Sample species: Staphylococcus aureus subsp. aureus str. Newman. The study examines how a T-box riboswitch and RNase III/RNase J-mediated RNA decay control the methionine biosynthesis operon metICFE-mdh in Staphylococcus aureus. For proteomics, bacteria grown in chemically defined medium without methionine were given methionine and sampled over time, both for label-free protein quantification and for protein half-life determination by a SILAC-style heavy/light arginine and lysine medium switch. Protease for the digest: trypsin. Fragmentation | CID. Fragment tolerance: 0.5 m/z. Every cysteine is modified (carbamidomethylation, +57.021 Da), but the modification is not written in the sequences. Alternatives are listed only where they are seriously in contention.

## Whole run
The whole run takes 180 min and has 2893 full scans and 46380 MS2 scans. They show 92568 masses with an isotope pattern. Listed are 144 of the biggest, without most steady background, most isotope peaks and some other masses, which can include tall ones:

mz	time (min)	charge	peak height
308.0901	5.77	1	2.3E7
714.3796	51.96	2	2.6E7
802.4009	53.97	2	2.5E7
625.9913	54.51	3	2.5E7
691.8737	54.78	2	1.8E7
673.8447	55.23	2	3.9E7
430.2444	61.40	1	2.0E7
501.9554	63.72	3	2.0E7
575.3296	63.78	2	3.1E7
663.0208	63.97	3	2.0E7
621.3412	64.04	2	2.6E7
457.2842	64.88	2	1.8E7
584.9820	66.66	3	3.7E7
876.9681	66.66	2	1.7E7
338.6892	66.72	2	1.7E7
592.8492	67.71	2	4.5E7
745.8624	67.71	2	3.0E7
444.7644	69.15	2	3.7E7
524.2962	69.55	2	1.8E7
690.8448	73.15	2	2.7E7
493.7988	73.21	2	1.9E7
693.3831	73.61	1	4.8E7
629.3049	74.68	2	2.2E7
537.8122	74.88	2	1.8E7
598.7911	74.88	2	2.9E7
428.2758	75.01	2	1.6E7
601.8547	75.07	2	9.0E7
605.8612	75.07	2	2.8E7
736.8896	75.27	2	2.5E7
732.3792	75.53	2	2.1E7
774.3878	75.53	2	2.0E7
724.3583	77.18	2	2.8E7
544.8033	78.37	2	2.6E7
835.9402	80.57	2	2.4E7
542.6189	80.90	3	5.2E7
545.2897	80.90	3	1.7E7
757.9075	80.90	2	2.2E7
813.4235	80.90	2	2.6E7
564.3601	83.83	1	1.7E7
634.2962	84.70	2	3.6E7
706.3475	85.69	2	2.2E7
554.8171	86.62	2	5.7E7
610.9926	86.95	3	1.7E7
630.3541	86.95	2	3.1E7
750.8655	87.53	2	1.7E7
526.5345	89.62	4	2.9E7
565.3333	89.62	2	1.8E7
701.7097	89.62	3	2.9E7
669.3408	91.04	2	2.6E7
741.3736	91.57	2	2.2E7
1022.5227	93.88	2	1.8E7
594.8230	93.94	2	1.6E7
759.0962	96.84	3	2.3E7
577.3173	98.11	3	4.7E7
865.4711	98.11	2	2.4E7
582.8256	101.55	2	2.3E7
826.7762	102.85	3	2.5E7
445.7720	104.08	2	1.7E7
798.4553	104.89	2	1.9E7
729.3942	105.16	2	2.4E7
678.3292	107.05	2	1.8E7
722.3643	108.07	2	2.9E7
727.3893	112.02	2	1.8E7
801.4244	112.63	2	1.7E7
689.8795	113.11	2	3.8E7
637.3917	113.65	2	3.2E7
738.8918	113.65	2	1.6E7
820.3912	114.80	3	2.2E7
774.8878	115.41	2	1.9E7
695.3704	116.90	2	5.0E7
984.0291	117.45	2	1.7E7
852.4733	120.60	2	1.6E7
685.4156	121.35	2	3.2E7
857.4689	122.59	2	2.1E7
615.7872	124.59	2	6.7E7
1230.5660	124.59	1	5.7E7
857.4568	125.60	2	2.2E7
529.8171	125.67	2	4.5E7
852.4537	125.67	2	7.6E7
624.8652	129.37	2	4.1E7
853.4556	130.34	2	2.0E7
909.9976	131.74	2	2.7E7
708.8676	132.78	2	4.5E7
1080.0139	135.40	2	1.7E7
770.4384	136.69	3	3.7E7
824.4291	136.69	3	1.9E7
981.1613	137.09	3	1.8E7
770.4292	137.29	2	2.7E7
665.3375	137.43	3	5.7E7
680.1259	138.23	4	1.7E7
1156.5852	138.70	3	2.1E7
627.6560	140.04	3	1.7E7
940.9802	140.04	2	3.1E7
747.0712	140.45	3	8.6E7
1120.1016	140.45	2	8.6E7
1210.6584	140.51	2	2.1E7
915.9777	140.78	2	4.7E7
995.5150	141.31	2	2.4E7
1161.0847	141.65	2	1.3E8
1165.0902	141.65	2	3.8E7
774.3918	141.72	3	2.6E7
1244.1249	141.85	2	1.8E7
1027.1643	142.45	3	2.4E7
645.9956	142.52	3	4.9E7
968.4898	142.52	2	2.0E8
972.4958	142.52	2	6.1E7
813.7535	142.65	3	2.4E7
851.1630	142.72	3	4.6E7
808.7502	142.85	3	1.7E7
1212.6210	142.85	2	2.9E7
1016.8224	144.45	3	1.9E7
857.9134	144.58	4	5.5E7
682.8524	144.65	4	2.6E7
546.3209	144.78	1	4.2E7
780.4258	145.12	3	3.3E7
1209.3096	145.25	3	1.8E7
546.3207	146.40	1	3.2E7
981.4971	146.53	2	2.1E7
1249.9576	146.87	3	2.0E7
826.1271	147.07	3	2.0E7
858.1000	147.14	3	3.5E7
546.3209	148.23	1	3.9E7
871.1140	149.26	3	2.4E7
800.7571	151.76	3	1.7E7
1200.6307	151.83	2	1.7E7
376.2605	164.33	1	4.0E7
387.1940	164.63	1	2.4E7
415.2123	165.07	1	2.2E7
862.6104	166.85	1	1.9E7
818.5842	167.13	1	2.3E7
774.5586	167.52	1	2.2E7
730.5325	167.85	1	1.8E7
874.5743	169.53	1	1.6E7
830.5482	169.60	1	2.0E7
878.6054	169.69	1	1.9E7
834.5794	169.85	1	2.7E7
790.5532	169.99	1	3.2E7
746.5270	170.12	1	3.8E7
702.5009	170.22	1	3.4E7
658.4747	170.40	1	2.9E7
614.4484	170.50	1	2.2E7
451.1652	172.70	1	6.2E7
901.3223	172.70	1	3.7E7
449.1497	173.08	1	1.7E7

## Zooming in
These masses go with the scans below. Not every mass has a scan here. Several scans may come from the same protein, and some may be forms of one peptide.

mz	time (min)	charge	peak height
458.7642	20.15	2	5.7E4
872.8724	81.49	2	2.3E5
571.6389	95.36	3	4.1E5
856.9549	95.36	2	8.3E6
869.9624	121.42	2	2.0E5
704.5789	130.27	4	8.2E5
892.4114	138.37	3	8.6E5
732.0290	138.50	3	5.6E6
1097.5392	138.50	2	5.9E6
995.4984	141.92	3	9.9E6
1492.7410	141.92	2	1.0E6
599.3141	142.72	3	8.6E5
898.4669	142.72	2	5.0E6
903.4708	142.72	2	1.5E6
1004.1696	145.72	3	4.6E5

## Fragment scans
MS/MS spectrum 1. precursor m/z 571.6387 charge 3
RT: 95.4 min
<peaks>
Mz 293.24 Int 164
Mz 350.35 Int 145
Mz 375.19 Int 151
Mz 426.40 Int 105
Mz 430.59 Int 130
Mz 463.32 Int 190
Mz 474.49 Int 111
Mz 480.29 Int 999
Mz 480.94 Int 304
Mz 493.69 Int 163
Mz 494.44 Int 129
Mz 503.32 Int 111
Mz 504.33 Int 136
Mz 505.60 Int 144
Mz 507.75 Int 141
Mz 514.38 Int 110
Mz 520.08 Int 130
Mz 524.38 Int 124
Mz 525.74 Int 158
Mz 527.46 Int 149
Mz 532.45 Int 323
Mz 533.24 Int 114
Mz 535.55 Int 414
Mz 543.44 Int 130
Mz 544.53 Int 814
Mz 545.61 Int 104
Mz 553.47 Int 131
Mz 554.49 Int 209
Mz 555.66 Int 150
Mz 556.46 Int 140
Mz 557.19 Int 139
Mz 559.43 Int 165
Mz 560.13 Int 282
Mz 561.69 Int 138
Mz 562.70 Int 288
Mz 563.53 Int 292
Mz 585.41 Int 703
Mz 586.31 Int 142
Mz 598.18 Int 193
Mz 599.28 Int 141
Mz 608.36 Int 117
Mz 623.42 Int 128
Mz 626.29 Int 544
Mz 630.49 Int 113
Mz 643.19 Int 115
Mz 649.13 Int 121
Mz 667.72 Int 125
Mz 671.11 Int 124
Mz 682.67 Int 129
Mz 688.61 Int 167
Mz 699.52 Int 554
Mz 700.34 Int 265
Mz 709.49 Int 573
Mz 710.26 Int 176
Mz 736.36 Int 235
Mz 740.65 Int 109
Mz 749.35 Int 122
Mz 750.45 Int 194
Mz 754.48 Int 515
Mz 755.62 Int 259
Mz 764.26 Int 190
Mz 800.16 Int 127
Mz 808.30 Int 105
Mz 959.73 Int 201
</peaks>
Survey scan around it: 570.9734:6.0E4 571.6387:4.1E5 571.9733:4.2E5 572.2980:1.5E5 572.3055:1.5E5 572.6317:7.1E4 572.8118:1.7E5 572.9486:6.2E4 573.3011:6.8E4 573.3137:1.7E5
Fragment ions: y6++ or b3+ (350.35), b7++ (426.40), b4+ (463.32), y8++ (480.29), b8++ (507.75), y9-H2O++ (535.55), y9++ (544.53), y5+ (585.41), y5+ isotope (586.31), b5-H2O+ (608.36), y10++ or b5+ (626.29), y11++ (682.67), y6+ (699.52), y6+ isotope (700.34), b6+ (754.48), b6+ isotope (755.62), y12++ (764.26)
Match: VSYLYQPYNPSILR
Estimated confidence: 99%
Lower-ranked matches: none in contention
From: Phosphoenolpyruvate-protein phosphotransferase (ptsI, P51183)

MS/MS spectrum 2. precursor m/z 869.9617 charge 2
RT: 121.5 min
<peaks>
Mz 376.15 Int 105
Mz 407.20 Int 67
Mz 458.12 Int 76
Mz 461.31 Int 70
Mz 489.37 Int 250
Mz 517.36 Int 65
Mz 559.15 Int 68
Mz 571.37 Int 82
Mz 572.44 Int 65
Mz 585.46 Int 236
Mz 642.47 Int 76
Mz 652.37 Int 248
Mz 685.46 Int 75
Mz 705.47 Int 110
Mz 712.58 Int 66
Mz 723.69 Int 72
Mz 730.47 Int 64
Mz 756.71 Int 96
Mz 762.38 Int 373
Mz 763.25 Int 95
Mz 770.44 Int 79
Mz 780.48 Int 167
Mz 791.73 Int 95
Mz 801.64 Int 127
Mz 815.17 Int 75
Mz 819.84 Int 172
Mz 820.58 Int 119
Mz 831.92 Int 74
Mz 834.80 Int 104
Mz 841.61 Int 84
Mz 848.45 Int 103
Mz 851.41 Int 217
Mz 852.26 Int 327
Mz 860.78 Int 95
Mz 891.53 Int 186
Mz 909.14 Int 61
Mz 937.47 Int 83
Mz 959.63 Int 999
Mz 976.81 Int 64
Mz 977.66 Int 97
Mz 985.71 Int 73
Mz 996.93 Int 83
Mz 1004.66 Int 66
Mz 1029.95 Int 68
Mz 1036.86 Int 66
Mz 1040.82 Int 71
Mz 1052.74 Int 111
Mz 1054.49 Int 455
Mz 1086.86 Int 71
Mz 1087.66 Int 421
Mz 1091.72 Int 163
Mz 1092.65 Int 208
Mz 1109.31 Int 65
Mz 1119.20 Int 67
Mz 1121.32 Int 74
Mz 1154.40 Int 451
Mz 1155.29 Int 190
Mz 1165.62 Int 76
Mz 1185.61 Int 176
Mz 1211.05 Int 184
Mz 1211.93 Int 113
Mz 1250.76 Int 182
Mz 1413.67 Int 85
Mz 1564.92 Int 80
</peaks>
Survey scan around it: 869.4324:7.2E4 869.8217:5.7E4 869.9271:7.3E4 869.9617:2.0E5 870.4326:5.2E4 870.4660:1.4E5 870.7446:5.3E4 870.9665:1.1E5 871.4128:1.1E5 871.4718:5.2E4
Against scan 1, the neutral mass is about 26.01 Da heavier. The peaks in common include scan 1's y5+. Shifted by that mass: that scan's b4+ to 489.37, b6+ to 780.48.
Fragment ions: b3+ (376.15), a4+ (461.31), b4+ (489.37), y5+ (585.46), b5+ (652.37), b6-H2O+ (762.38), b6-H2O+ isotope (763.25), b6+ (780.48), y8+ (959.63), y9+ (1087.66), y10+ (1250.76), b13+ (1564.92)
Match: (+26)-VSYLYQPYNPSILR
Estimated confidence: 80%
Lower-ranked matches: none in contention
From: Phosphoenolpyruvate-protein phosphotransferase (ptsI, P51183), if the peptide is right

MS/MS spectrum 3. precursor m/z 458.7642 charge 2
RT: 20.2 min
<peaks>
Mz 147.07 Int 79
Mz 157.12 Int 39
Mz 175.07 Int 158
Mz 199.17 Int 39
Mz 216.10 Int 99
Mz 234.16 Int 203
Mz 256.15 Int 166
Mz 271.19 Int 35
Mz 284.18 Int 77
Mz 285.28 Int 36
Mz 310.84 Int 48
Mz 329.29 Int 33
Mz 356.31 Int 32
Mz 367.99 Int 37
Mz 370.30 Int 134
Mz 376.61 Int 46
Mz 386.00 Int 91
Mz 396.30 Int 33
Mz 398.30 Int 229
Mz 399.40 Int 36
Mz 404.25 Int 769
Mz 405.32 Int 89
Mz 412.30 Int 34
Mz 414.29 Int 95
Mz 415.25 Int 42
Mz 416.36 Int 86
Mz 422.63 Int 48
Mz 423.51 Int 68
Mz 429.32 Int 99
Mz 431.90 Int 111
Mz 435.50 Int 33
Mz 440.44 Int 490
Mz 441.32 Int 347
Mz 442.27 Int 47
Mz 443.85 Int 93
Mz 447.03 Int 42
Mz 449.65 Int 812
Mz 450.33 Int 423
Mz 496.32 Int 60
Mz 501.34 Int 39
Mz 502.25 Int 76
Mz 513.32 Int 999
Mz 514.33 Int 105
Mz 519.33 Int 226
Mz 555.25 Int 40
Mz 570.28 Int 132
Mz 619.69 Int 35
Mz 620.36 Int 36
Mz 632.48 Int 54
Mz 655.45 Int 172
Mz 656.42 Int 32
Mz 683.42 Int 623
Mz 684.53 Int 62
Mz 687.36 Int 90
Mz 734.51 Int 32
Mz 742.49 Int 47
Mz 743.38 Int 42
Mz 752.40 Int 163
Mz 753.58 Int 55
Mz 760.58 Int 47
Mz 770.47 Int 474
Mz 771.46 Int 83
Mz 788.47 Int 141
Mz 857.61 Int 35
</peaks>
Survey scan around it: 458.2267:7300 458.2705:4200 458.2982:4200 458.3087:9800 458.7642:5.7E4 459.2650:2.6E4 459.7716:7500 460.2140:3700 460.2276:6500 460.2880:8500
Fragment ions: y1+ (147.07), y2-H2O+ (216.10), y2+ (234.16), y3-H2O+ (329.29), a3+ (370.30), b3+ (398.30), b3+ isotope (399.40), y4+ (404.25), y4+ isotope (405.32), parent-H2O++ (449.65), b4-NH3+ (496.32), y5-H2O+ (501.34), y5-NH3+ (502.25), b4+ (513.32), b4+ isotope (514.33), y5+ (519.33), b5+ (570.28), y6+ (632.48), a6+ (655.45), b6+ (683.42), b6+ isotope (684.53), b7-H2O+ (752.40), b7-H2O+ isotope (753.58), y7+ (760.58), b7+ (770.47), b7+ isotope (771.46)
Match: RQIN(deam)GLSK
Estimated confidence: 99%
Lower-ranked matches: none in contention
From: Phosphoenolpyruvate-protein phosphotransferase (ptsI, P51183)

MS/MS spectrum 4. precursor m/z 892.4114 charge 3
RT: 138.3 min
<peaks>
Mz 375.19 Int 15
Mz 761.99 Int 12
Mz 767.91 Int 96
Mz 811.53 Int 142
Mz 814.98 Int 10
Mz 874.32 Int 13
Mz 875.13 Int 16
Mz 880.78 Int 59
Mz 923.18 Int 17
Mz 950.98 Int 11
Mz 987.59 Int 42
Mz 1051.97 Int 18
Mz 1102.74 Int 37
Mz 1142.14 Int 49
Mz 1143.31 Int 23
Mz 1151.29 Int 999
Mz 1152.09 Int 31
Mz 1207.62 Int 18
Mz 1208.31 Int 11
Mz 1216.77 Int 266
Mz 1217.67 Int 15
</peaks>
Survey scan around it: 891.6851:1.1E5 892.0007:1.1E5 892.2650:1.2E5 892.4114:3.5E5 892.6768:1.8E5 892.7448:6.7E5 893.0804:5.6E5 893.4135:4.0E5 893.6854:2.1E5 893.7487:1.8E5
Fragment ions: y20+++ (767.91), y21+++ (811.53), y17++ (987.59), y19++ (1102.74), y20-H2O++ (1142.14), y20++ (1151.29), y21++ (1216.77)
Match: DQMPTEEEQFEAYK(+8)EVLEAMGGK(+8)
Estimated confidence: 90%
Lower-ranked matches: none in contention
From: Phosphoenolpyruvate-protein phosphotransferase (ptsI, P51183)

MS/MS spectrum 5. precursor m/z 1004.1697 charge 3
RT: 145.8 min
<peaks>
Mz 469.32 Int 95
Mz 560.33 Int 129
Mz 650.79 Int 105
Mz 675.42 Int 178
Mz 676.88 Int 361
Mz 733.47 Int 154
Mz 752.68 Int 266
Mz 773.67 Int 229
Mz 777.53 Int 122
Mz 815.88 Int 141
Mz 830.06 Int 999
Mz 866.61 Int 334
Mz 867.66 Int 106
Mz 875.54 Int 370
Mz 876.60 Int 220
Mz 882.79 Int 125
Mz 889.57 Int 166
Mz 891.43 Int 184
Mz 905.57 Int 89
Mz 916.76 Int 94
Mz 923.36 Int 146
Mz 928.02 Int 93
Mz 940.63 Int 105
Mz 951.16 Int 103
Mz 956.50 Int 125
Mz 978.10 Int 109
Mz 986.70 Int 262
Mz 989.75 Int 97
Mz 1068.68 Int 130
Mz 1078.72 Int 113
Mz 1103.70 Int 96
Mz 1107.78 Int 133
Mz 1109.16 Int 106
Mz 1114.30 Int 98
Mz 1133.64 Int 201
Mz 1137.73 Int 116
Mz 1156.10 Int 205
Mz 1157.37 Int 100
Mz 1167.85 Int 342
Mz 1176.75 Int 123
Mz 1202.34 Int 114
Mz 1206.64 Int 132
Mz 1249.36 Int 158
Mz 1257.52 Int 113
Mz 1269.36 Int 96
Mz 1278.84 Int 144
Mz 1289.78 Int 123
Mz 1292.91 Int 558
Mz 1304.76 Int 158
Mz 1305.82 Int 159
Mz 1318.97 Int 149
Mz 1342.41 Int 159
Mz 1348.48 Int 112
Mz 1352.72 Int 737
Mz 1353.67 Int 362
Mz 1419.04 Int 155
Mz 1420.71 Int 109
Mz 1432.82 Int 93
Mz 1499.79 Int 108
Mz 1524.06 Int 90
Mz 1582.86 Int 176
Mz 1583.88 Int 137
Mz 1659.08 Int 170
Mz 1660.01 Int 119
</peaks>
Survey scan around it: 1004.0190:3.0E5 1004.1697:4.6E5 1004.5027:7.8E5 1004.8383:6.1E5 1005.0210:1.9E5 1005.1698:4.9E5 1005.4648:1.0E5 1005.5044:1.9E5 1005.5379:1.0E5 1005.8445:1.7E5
Fragment ions: b4+ (469.32), y11++ (676.88), y12++ (733.47), y6+ (752.68), b14++ (773.67), b15++ (830.06), y7+ (866.61), y7+ isotope (867.66), b10+ (1068.68), b11-H2O+ (1137.73), y19++ (1157.37), b12+ (1318.97), y11+ (1352.72), y11+ isotope (1353.67), b25++ (1419.04), b15+ (1659.08), b15+ isotope (1660.01)
Match: (+26)-TLDIGGDKELSYLNLPEEMNPFLGYR
Estimated confidence: 35%
Lower-ranked matches: none in contention
From: Phosphoenolpyruvate-protein phosphotransferase (ptsI, P51183), if the peptide is right

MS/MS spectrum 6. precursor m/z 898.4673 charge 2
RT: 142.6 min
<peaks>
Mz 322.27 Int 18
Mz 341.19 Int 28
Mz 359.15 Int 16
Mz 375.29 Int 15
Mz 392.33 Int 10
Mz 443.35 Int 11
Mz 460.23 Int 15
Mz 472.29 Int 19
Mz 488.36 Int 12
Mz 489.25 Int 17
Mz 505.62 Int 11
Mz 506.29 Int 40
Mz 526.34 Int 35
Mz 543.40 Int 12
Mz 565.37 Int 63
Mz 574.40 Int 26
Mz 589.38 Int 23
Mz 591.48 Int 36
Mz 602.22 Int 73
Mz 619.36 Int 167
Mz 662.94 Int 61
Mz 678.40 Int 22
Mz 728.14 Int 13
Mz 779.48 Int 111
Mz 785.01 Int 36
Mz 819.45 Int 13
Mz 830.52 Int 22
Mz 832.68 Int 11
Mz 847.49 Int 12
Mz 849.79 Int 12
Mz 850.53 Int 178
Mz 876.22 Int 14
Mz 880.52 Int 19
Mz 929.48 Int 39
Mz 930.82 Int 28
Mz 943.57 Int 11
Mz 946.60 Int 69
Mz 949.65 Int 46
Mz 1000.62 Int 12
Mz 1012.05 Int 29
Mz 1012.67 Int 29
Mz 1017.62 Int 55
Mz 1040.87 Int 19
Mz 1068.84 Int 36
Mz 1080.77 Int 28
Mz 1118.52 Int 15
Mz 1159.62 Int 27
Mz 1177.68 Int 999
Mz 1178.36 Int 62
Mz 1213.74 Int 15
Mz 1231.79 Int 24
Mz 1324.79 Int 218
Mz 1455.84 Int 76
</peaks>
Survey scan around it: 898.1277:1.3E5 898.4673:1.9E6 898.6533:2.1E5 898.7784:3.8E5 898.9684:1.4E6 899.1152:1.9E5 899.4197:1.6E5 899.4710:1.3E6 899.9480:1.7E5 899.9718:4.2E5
Fragment ions: y2+ (322.27), b3+ (341.19), y4+ (565.37), y10++ (589.38), a5+ (591.48), b5+ (619.36), y11++ (662.94), y5+ (678.40), y6+ (779.48), y13++ (785.01), b7-NH3+ (830.52), b7+ (847.49), y7+ (850.53), b8-NH3+ (929.48), b8+ (946.60), y8+ (949.65), b9+ (1017.62), y9+ (1080.77), y10-H2O+ (1159.62), y10+ (1177.68), b11-H2O+ (1213.74), b11+ (1231.79), y11+ (1324.79), y12+ (1455.84)
Match: LNIMFPMVATINEFR
Estimated confidence: 99%
Lower-ranked matches: none in contention
From: Phosphoenolpyruvate-protein phosphotransferase (ptsI, P51183)

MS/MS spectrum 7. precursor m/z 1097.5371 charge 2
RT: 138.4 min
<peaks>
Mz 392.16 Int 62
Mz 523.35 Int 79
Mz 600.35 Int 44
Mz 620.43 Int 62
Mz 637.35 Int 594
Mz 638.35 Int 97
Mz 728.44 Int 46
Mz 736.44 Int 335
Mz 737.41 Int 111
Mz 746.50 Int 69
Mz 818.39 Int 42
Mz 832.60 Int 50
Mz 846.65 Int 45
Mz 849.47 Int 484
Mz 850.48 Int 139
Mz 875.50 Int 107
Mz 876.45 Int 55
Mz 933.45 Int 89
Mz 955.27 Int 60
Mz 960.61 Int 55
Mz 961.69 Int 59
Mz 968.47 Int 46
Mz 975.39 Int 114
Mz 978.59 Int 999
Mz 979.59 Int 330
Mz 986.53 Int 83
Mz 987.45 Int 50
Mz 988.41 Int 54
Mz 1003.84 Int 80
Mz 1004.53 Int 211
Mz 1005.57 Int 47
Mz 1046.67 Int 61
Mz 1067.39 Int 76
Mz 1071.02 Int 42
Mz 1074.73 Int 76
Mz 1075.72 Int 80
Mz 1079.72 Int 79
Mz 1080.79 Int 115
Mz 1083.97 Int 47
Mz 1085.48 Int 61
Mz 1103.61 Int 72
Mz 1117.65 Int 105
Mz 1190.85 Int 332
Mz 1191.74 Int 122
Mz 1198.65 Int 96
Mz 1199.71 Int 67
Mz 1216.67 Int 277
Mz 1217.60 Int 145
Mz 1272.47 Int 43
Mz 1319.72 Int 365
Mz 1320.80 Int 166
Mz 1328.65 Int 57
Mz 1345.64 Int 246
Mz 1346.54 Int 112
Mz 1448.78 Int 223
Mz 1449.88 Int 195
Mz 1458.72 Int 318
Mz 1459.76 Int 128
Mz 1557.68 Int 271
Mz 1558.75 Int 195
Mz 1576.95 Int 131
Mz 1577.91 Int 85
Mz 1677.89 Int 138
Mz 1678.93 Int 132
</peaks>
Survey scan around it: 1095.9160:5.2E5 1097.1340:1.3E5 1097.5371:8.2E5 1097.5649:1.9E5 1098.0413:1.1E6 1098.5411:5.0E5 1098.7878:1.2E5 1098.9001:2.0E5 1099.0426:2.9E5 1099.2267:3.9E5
Fragment ions: y3-NH3+ (392.16), y4+ (523.35), b6-H2O+ (600.35), y5-NH3+ (620.43), y5+ (637.35), y5+ isotope (638.35), b7-H2O+ (728.44), y6+ (736.44), y6+ isotope (737.41), b7+ (746.50), y7-NH3+ (832.60), y7+ (849.47), y7+ isotope (850.48), y16++ (955.27), y8-H2O+ (960.61), y8+ (978.59), y8+ isotope (979.59), b9-H2O+ (986.53), b9+ (1004.53), b9+ isotope (1005.57), y9-NH3+ (1074.73), b10-H2O+ (1085.48), b10+ (1103.61), y10+ (1190.85), y10+ isotope (1191.74), b11-H2O+ (1198.65), b11+ (1216.67), b11+ isotope (1217.60), y11+ (1319.72), y11+ isotope (1320.80), b12-NH3+ (1328.65), b12+ (1345.64), b12+ isotope (1346.54), y12+ (1448.78), y12+ isotope (1449.88), b13+ (1458.72), b13+ isotope (1459.76), b14+ (1557.68), b14+ isotope (1558.75), y13+ (1576.95), y13+ isotope (1577.91), y14+ (1677.89), y14+ isotope (1678.93)
Match: AVDCATQEEVIELVNNYVK
Estimated confidence: 99%
Lower-ranked matches: none in contention
From: Phosphoenolpyruvate-protein phosphotransferase (ptsI, P51183)

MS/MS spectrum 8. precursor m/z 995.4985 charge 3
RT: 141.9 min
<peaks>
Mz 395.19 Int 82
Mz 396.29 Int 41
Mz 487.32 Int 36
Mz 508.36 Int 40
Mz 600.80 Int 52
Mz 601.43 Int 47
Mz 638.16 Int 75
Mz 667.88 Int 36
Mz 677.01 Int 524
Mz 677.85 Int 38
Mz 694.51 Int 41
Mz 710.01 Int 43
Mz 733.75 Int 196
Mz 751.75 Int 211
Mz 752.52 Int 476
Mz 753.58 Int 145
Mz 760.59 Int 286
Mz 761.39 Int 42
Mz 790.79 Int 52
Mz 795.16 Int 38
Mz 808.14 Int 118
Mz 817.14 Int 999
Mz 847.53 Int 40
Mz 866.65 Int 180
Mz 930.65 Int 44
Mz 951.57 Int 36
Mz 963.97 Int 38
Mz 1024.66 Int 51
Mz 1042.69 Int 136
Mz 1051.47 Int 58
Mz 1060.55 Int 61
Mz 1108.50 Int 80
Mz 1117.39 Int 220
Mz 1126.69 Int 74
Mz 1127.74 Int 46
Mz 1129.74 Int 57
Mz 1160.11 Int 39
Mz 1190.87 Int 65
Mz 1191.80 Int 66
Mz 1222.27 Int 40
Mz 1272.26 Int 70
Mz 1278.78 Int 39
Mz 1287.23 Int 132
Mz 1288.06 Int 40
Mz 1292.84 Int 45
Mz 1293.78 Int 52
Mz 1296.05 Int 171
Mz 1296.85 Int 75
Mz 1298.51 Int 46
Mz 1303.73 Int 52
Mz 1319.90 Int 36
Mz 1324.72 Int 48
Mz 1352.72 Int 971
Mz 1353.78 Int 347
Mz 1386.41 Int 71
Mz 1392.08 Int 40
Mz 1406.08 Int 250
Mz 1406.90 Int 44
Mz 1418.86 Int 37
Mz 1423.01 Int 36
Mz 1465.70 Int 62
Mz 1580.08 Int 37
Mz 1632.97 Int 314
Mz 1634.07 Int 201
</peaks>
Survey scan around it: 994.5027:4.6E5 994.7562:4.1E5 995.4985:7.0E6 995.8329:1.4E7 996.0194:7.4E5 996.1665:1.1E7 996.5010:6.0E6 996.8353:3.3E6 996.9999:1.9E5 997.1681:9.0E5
Fragment ions: y3+ (395.19), y4+ (508.36), y11++ (677.01), b13-H2O++ (694.51), y12++ (733.75), b14-H2O++ (751.75), y6+ (752.52), y6+ isotope (753.58), b14++ (760.59), b15-H2O++ (808.14), b15++ (817.14), y7+ (866.65), b10-H2O+ (1024.66), b10+ (1042.69), b20++ (1117.39), y9+ (1126.69), y9+ isotope (1127.74), b11+ (1129.74), b12+ (1292.84), b23++ (1296.05), y11+ (1352.72), y11+ isotope (1353.78), b25++ (1406.08), y12+ (1465.70), b15+ (1632.97), b15+ isotope (1634.07)
Match: TLDIGGDKELSYLNLPEEMNPFLGYR
Estimated confidence: 90%
Lower-ranked matches: none in contention
From: Phosphoenolpyruvate-protein phosphotransferase (ptsI, P51183)

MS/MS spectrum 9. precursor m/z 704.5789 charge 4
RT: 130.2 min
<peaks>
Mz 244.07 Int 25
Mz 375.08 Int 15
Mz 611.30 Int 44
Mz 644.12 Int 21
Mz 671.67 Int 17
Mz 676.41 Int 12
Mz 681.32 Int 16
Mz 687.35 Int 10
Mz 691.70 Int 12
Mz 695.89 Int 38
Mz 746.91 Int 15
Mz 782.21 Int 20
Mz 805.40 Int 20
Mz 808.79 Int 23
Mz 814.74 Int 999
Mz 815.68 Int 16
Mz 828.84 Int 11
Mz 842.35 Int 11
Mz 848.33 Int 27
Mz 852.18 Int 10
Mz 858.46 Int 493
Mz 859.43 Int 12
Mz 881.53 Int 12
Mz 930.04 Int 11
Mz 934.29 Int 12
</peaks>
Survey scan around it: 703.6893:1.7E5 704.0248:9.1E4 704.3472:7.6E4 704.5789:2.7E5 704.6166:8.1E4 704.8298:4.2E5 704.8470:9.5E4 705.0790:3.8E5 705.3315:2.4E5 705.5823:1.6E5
Fragment ions: b2+ (244.07), y21+++ (814.74), y22+++ (858.46)
Match: DQMPTEEEQFEAYKEVLEAMGGKR
Estimated confidence: 60%
Lower-ranked matches: none in contention
From: Phosphoenolpyruvate-protein phosphotransferase (ptsI, P51183), if the peptide is right

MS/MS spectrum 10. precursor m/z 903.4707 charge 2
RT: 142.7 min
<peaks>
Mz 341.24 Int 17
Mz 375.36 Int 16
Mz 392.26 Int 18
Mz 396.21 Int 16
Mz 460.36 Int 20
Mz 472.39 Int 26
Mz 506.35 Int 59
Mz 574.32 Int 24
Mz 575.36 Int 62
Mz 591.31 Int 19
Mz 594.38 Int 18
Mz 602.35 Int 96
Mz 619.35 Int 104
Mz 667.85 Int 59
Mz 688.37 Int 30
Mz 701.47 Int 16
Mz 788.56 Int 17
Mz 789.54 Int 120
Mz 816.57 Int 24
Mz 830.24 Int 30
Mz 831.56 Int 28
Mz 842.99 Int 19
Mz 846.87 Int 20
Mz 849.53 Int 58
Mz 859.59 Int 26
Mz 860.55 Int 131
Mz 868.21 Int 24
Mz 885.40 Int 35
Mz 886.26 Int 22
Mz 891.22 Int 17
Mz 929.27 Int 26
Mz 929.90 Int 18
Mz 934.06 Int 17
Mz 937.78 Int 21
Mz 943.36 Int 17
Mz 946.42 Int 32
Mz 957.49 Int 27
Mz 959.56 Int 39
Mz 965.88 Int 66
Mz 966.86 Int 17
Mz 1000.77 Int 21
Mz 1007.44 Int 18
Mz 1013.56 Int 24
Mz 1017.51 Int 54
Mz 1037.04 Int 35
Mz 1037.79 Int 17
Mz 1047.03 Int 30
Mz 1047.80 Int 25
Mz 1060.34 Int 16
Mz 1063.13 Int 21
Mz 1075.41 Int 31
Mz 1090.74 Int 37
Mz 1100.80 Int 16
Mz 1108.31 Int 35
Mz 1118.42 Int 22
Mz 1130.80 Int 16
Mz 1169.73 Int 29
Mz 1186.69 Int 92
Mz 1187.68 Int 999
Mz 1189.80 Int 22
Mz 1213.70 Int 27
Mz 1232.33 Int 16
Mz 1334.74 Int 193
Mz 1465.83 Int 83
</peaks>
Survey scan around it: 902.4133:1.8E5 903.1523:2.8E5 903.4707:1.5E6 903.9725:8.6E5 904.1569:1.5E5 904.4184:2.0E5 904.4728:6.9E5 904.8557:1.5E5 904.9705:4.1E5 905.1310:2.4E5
Relative to scan 6, this peptide measures about 10.01 Da heavier. The peaks in common include scan 6's b3+, b5+, b8+ and b9+. Moved by the same mass: scan 6's y4+ to 575.36, y6+ to 789.54, y7+ to 860.55, y8+ to 959.56, y10+ to 1187.68.
Fragment ions: b3+ (341.24), b4+ (472.39), y4+ (575.36), b5-NH3+ (602.35), b5+ (619.35), y11++ (667.85), y6+ (789.54), y7+ (860.55), b8+ (946.42), y8+ (959.56), b9+ (1017.51), y10-H2O+ (1169.73), y10+ (1187.68), b11-H2O+ (1213.70), y11+ (1334.74), y12+ (1465.83)
Match: LNIMFPMVATINEFR(+10)
Estimated confidence: 99%
Lower-ranked matches: none in contention
From: Phosphoenolpyruvate-protein phosphotransferase (ptsI, P51183)

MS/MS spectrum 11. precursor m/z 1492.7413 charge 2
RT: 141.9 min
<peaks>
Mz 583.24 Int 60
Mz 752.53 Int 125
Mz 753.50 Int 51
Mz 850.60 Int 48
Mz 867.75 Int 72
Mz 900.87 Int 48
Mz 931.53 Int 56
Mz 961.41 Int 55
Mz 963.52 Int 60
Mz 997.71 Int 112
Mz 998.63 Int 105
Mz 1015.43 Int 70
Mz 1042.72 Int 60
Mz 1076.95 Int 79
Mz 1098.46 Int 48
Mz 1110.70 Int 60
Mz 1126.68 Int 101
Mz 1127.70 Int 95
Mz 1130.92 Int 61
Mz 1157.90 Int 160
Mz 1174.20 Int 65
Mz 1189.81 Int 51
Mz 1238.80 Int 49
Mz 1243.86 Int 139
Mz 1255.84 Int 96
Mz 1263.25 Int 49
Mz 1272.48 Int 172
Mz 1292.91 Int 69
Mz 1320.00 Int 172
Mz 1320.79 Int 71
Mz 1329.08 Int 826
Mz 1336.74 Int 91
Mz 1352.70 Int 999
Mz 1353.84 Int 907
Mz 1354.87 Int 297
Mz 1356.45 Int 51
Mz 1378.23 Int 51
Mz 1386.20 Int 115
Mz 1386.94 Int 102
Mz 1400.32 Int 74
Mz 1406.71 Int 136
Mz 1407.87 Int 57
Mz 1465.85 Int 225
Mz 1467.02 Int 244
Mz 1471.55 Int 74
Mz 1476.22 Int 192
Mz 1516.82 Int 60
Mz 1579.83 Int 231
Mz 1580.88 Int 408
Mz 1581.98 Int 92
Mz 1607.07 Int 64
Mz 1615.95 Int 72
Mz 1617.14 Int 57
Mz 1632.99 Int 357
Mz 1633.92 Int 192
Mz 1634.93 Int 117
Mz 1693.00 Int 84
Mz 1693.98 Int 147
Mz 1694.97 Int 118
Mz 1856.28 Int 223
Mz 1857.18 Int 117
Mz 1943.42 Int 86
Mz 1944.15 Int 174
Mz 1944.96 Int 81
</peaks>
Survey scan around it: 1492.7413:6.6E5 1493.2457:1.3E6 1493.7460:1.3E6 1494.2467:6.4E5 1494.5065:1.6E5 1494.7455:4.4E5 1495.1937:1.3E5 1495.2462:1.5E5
Same neutral mass as scan 8, at another charge and at about the same time. Shared peaks include scan 8's b10+, b12+, b15+, y6+, y9+, y11+ and y12+.
Fragment ions: y6+ (752.53), y6+ isotope (753.50), y8+ (997.71), b10+ (1042.72), y9+ (1126.68), y10-NH3+ (1238.80), y10+ (1255.84), b12+ (1292.91), y11+ (1352.70), y11+ isotope (1353.84), y12+ (1465.85), y12+ isotope (1467.02), y13+ (1579.83), b15-NH3+ (1615.95), b15-NH3+ isotope (1617.14), b15+ (1632.99), b15+ isotope (1633.92), y14+ (1693.00)
Match: TLDIGGDKELSYLNLPEEMNPFLGYR
Estimated confidence: 90%
Lower-ranked matches: none in contention
From: Phosphoenolpyruvate-protein phosphotransferase (ptsI, P51183)

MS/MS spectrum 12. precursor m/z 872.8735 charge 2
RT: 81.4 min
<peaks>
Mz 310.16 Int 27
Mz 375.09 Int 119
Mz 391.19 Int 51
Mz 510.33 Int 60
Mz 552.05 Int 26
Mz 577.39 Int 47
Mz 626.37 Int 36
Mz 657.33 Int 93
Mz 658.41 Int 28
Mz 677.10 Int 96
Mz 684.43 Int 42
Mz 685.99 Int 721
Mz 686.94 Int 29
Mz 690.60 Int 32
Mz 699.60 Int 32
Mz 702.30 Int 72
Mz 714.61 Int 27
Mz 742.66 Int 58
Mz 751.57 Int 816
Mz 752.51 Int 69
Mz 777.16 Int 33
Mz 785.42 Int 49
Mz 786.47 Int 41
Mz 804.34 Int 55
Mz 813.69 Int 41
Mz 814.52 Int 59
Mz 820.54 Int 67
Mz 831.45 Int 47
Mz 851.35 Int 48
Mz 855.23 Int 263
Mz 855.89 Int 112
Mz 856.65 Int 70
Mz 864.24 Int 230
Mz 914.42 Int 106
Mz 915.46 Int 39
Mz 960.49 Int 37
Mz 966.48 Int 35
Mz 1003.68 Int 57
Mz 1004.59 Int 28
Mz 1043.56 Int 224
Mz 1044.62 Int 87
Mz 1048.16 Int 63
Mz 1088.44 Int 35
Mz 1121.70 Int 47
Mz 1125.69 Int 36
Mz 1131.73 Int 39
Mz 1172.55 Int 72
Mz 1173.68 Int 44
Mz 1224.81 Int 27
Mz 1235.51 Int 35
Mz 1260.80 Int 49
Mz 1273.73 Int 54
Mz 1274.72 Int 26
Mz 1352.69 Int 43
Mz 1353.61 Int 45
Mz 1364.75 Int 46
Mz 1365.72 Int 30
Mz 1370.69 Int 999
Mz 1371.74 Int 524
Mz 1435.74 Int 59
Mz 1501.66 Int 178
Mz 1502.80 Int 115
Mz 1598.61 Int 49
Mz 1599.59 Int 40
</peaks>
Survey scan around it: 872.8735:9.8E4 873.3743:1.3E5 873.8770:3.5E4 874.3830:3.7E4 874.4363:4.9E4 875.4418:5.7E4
Fragment ions: y2+ (310.16), b3+ (375.09), y4+ (510.33), y5+ (657.33), y5+ isotope (658.41), y11-H2O++ (677.10), b6-H2O+ (684.43), y11++ (685.99), b6+ (702.30), y12++ (751.57), y6+ (785.42), b7+ (831.45), parent-H2O++ (864.24), y7+ (914.42), y7+ isotope (915.46), b8+ (960.49), y8+ (1043.56), y8+ isotope (1044.62), b9+ (1088.44), y9+ (1172.55), y9+ isotope (1173.68), b10+ (1235.51), y10+ (1273.73), y10+ isotope (1274.72), y11-H2O+ (1352.69), y11-NH3+ (1353.61), y11+ (1370.69), y11+ isotope (1371.74), b12+ (1435.74), y12+ (1501.66), y12+ isotope (1502.80), b13+ (1598.61), b13+ isotope (1599.59)
Match: DQMPTEEEQFEAYK
Estimated confidence: 99%
Lower-ranked matches: none in contention
From: Phosphoenolpyruvate-protein phosphotransferase (ptsI, P51183)

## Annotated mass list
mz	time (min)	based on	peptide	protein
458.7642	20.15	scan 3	RQIN(deam)GLSK	ptsI
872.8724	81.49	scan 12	DQMPTEEEQFEAYK	ptsI
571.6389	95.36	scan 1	VSYLYQPYNPSILR	ptsI
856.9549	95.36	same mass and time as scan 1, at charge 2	VSYLYQPYNPSILR	ptsI
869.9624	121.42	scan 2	(+26)-VSYLYQPYNPSILR (uncertain)	ptsI, if the peptide is right
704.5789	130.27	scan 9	DQMPTEEEQFEAYKEVLEAMGGKR (uncertain)	ptsI, if the peptide is right
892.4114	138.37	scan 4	DQMPTEEEQFEAYK(+8)EVLEAMGGK(+8)	ptsI
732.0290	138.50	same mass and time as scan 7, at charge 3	AVDCATQEEVIELVNNYVK	ptsI
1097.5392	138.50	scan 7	AVDCATQEEVIELVNNYVK	ptsI
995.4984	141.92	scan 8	TLDIGGDKELSYLNLPEEMNPFLGYR	ptsI
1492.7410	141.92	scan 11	TLDIGGDKELSYLNLPEEMNPFLGYR	ptsI
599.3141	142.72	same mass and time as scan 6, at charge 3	LNIMFPMVATINEFR	ptsI
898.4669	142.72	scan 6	LNIMFPMVATINEFR	ptsI
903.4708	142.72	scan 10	LNIMFPMVATINEFR(+10)	ptsI
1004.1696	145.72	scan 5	(+26)-TLDIGGDKELSYLNLPEEMNPFLGYR (only a guess)	ptsI, if the peptide is right

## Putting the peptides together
- Scans 1, 3, 4, 6, 7, 8, 10, 11 and 12: 7 peptides of Phosphoenolpyruvate-protein phosphotransferase (ptsI, P51183). These scans cover residues 307-329, 335-360, 388-402, 472-485, 537-544 and 554-572 of its 572 residues. Scans 2, 5 and 9 may belong here too.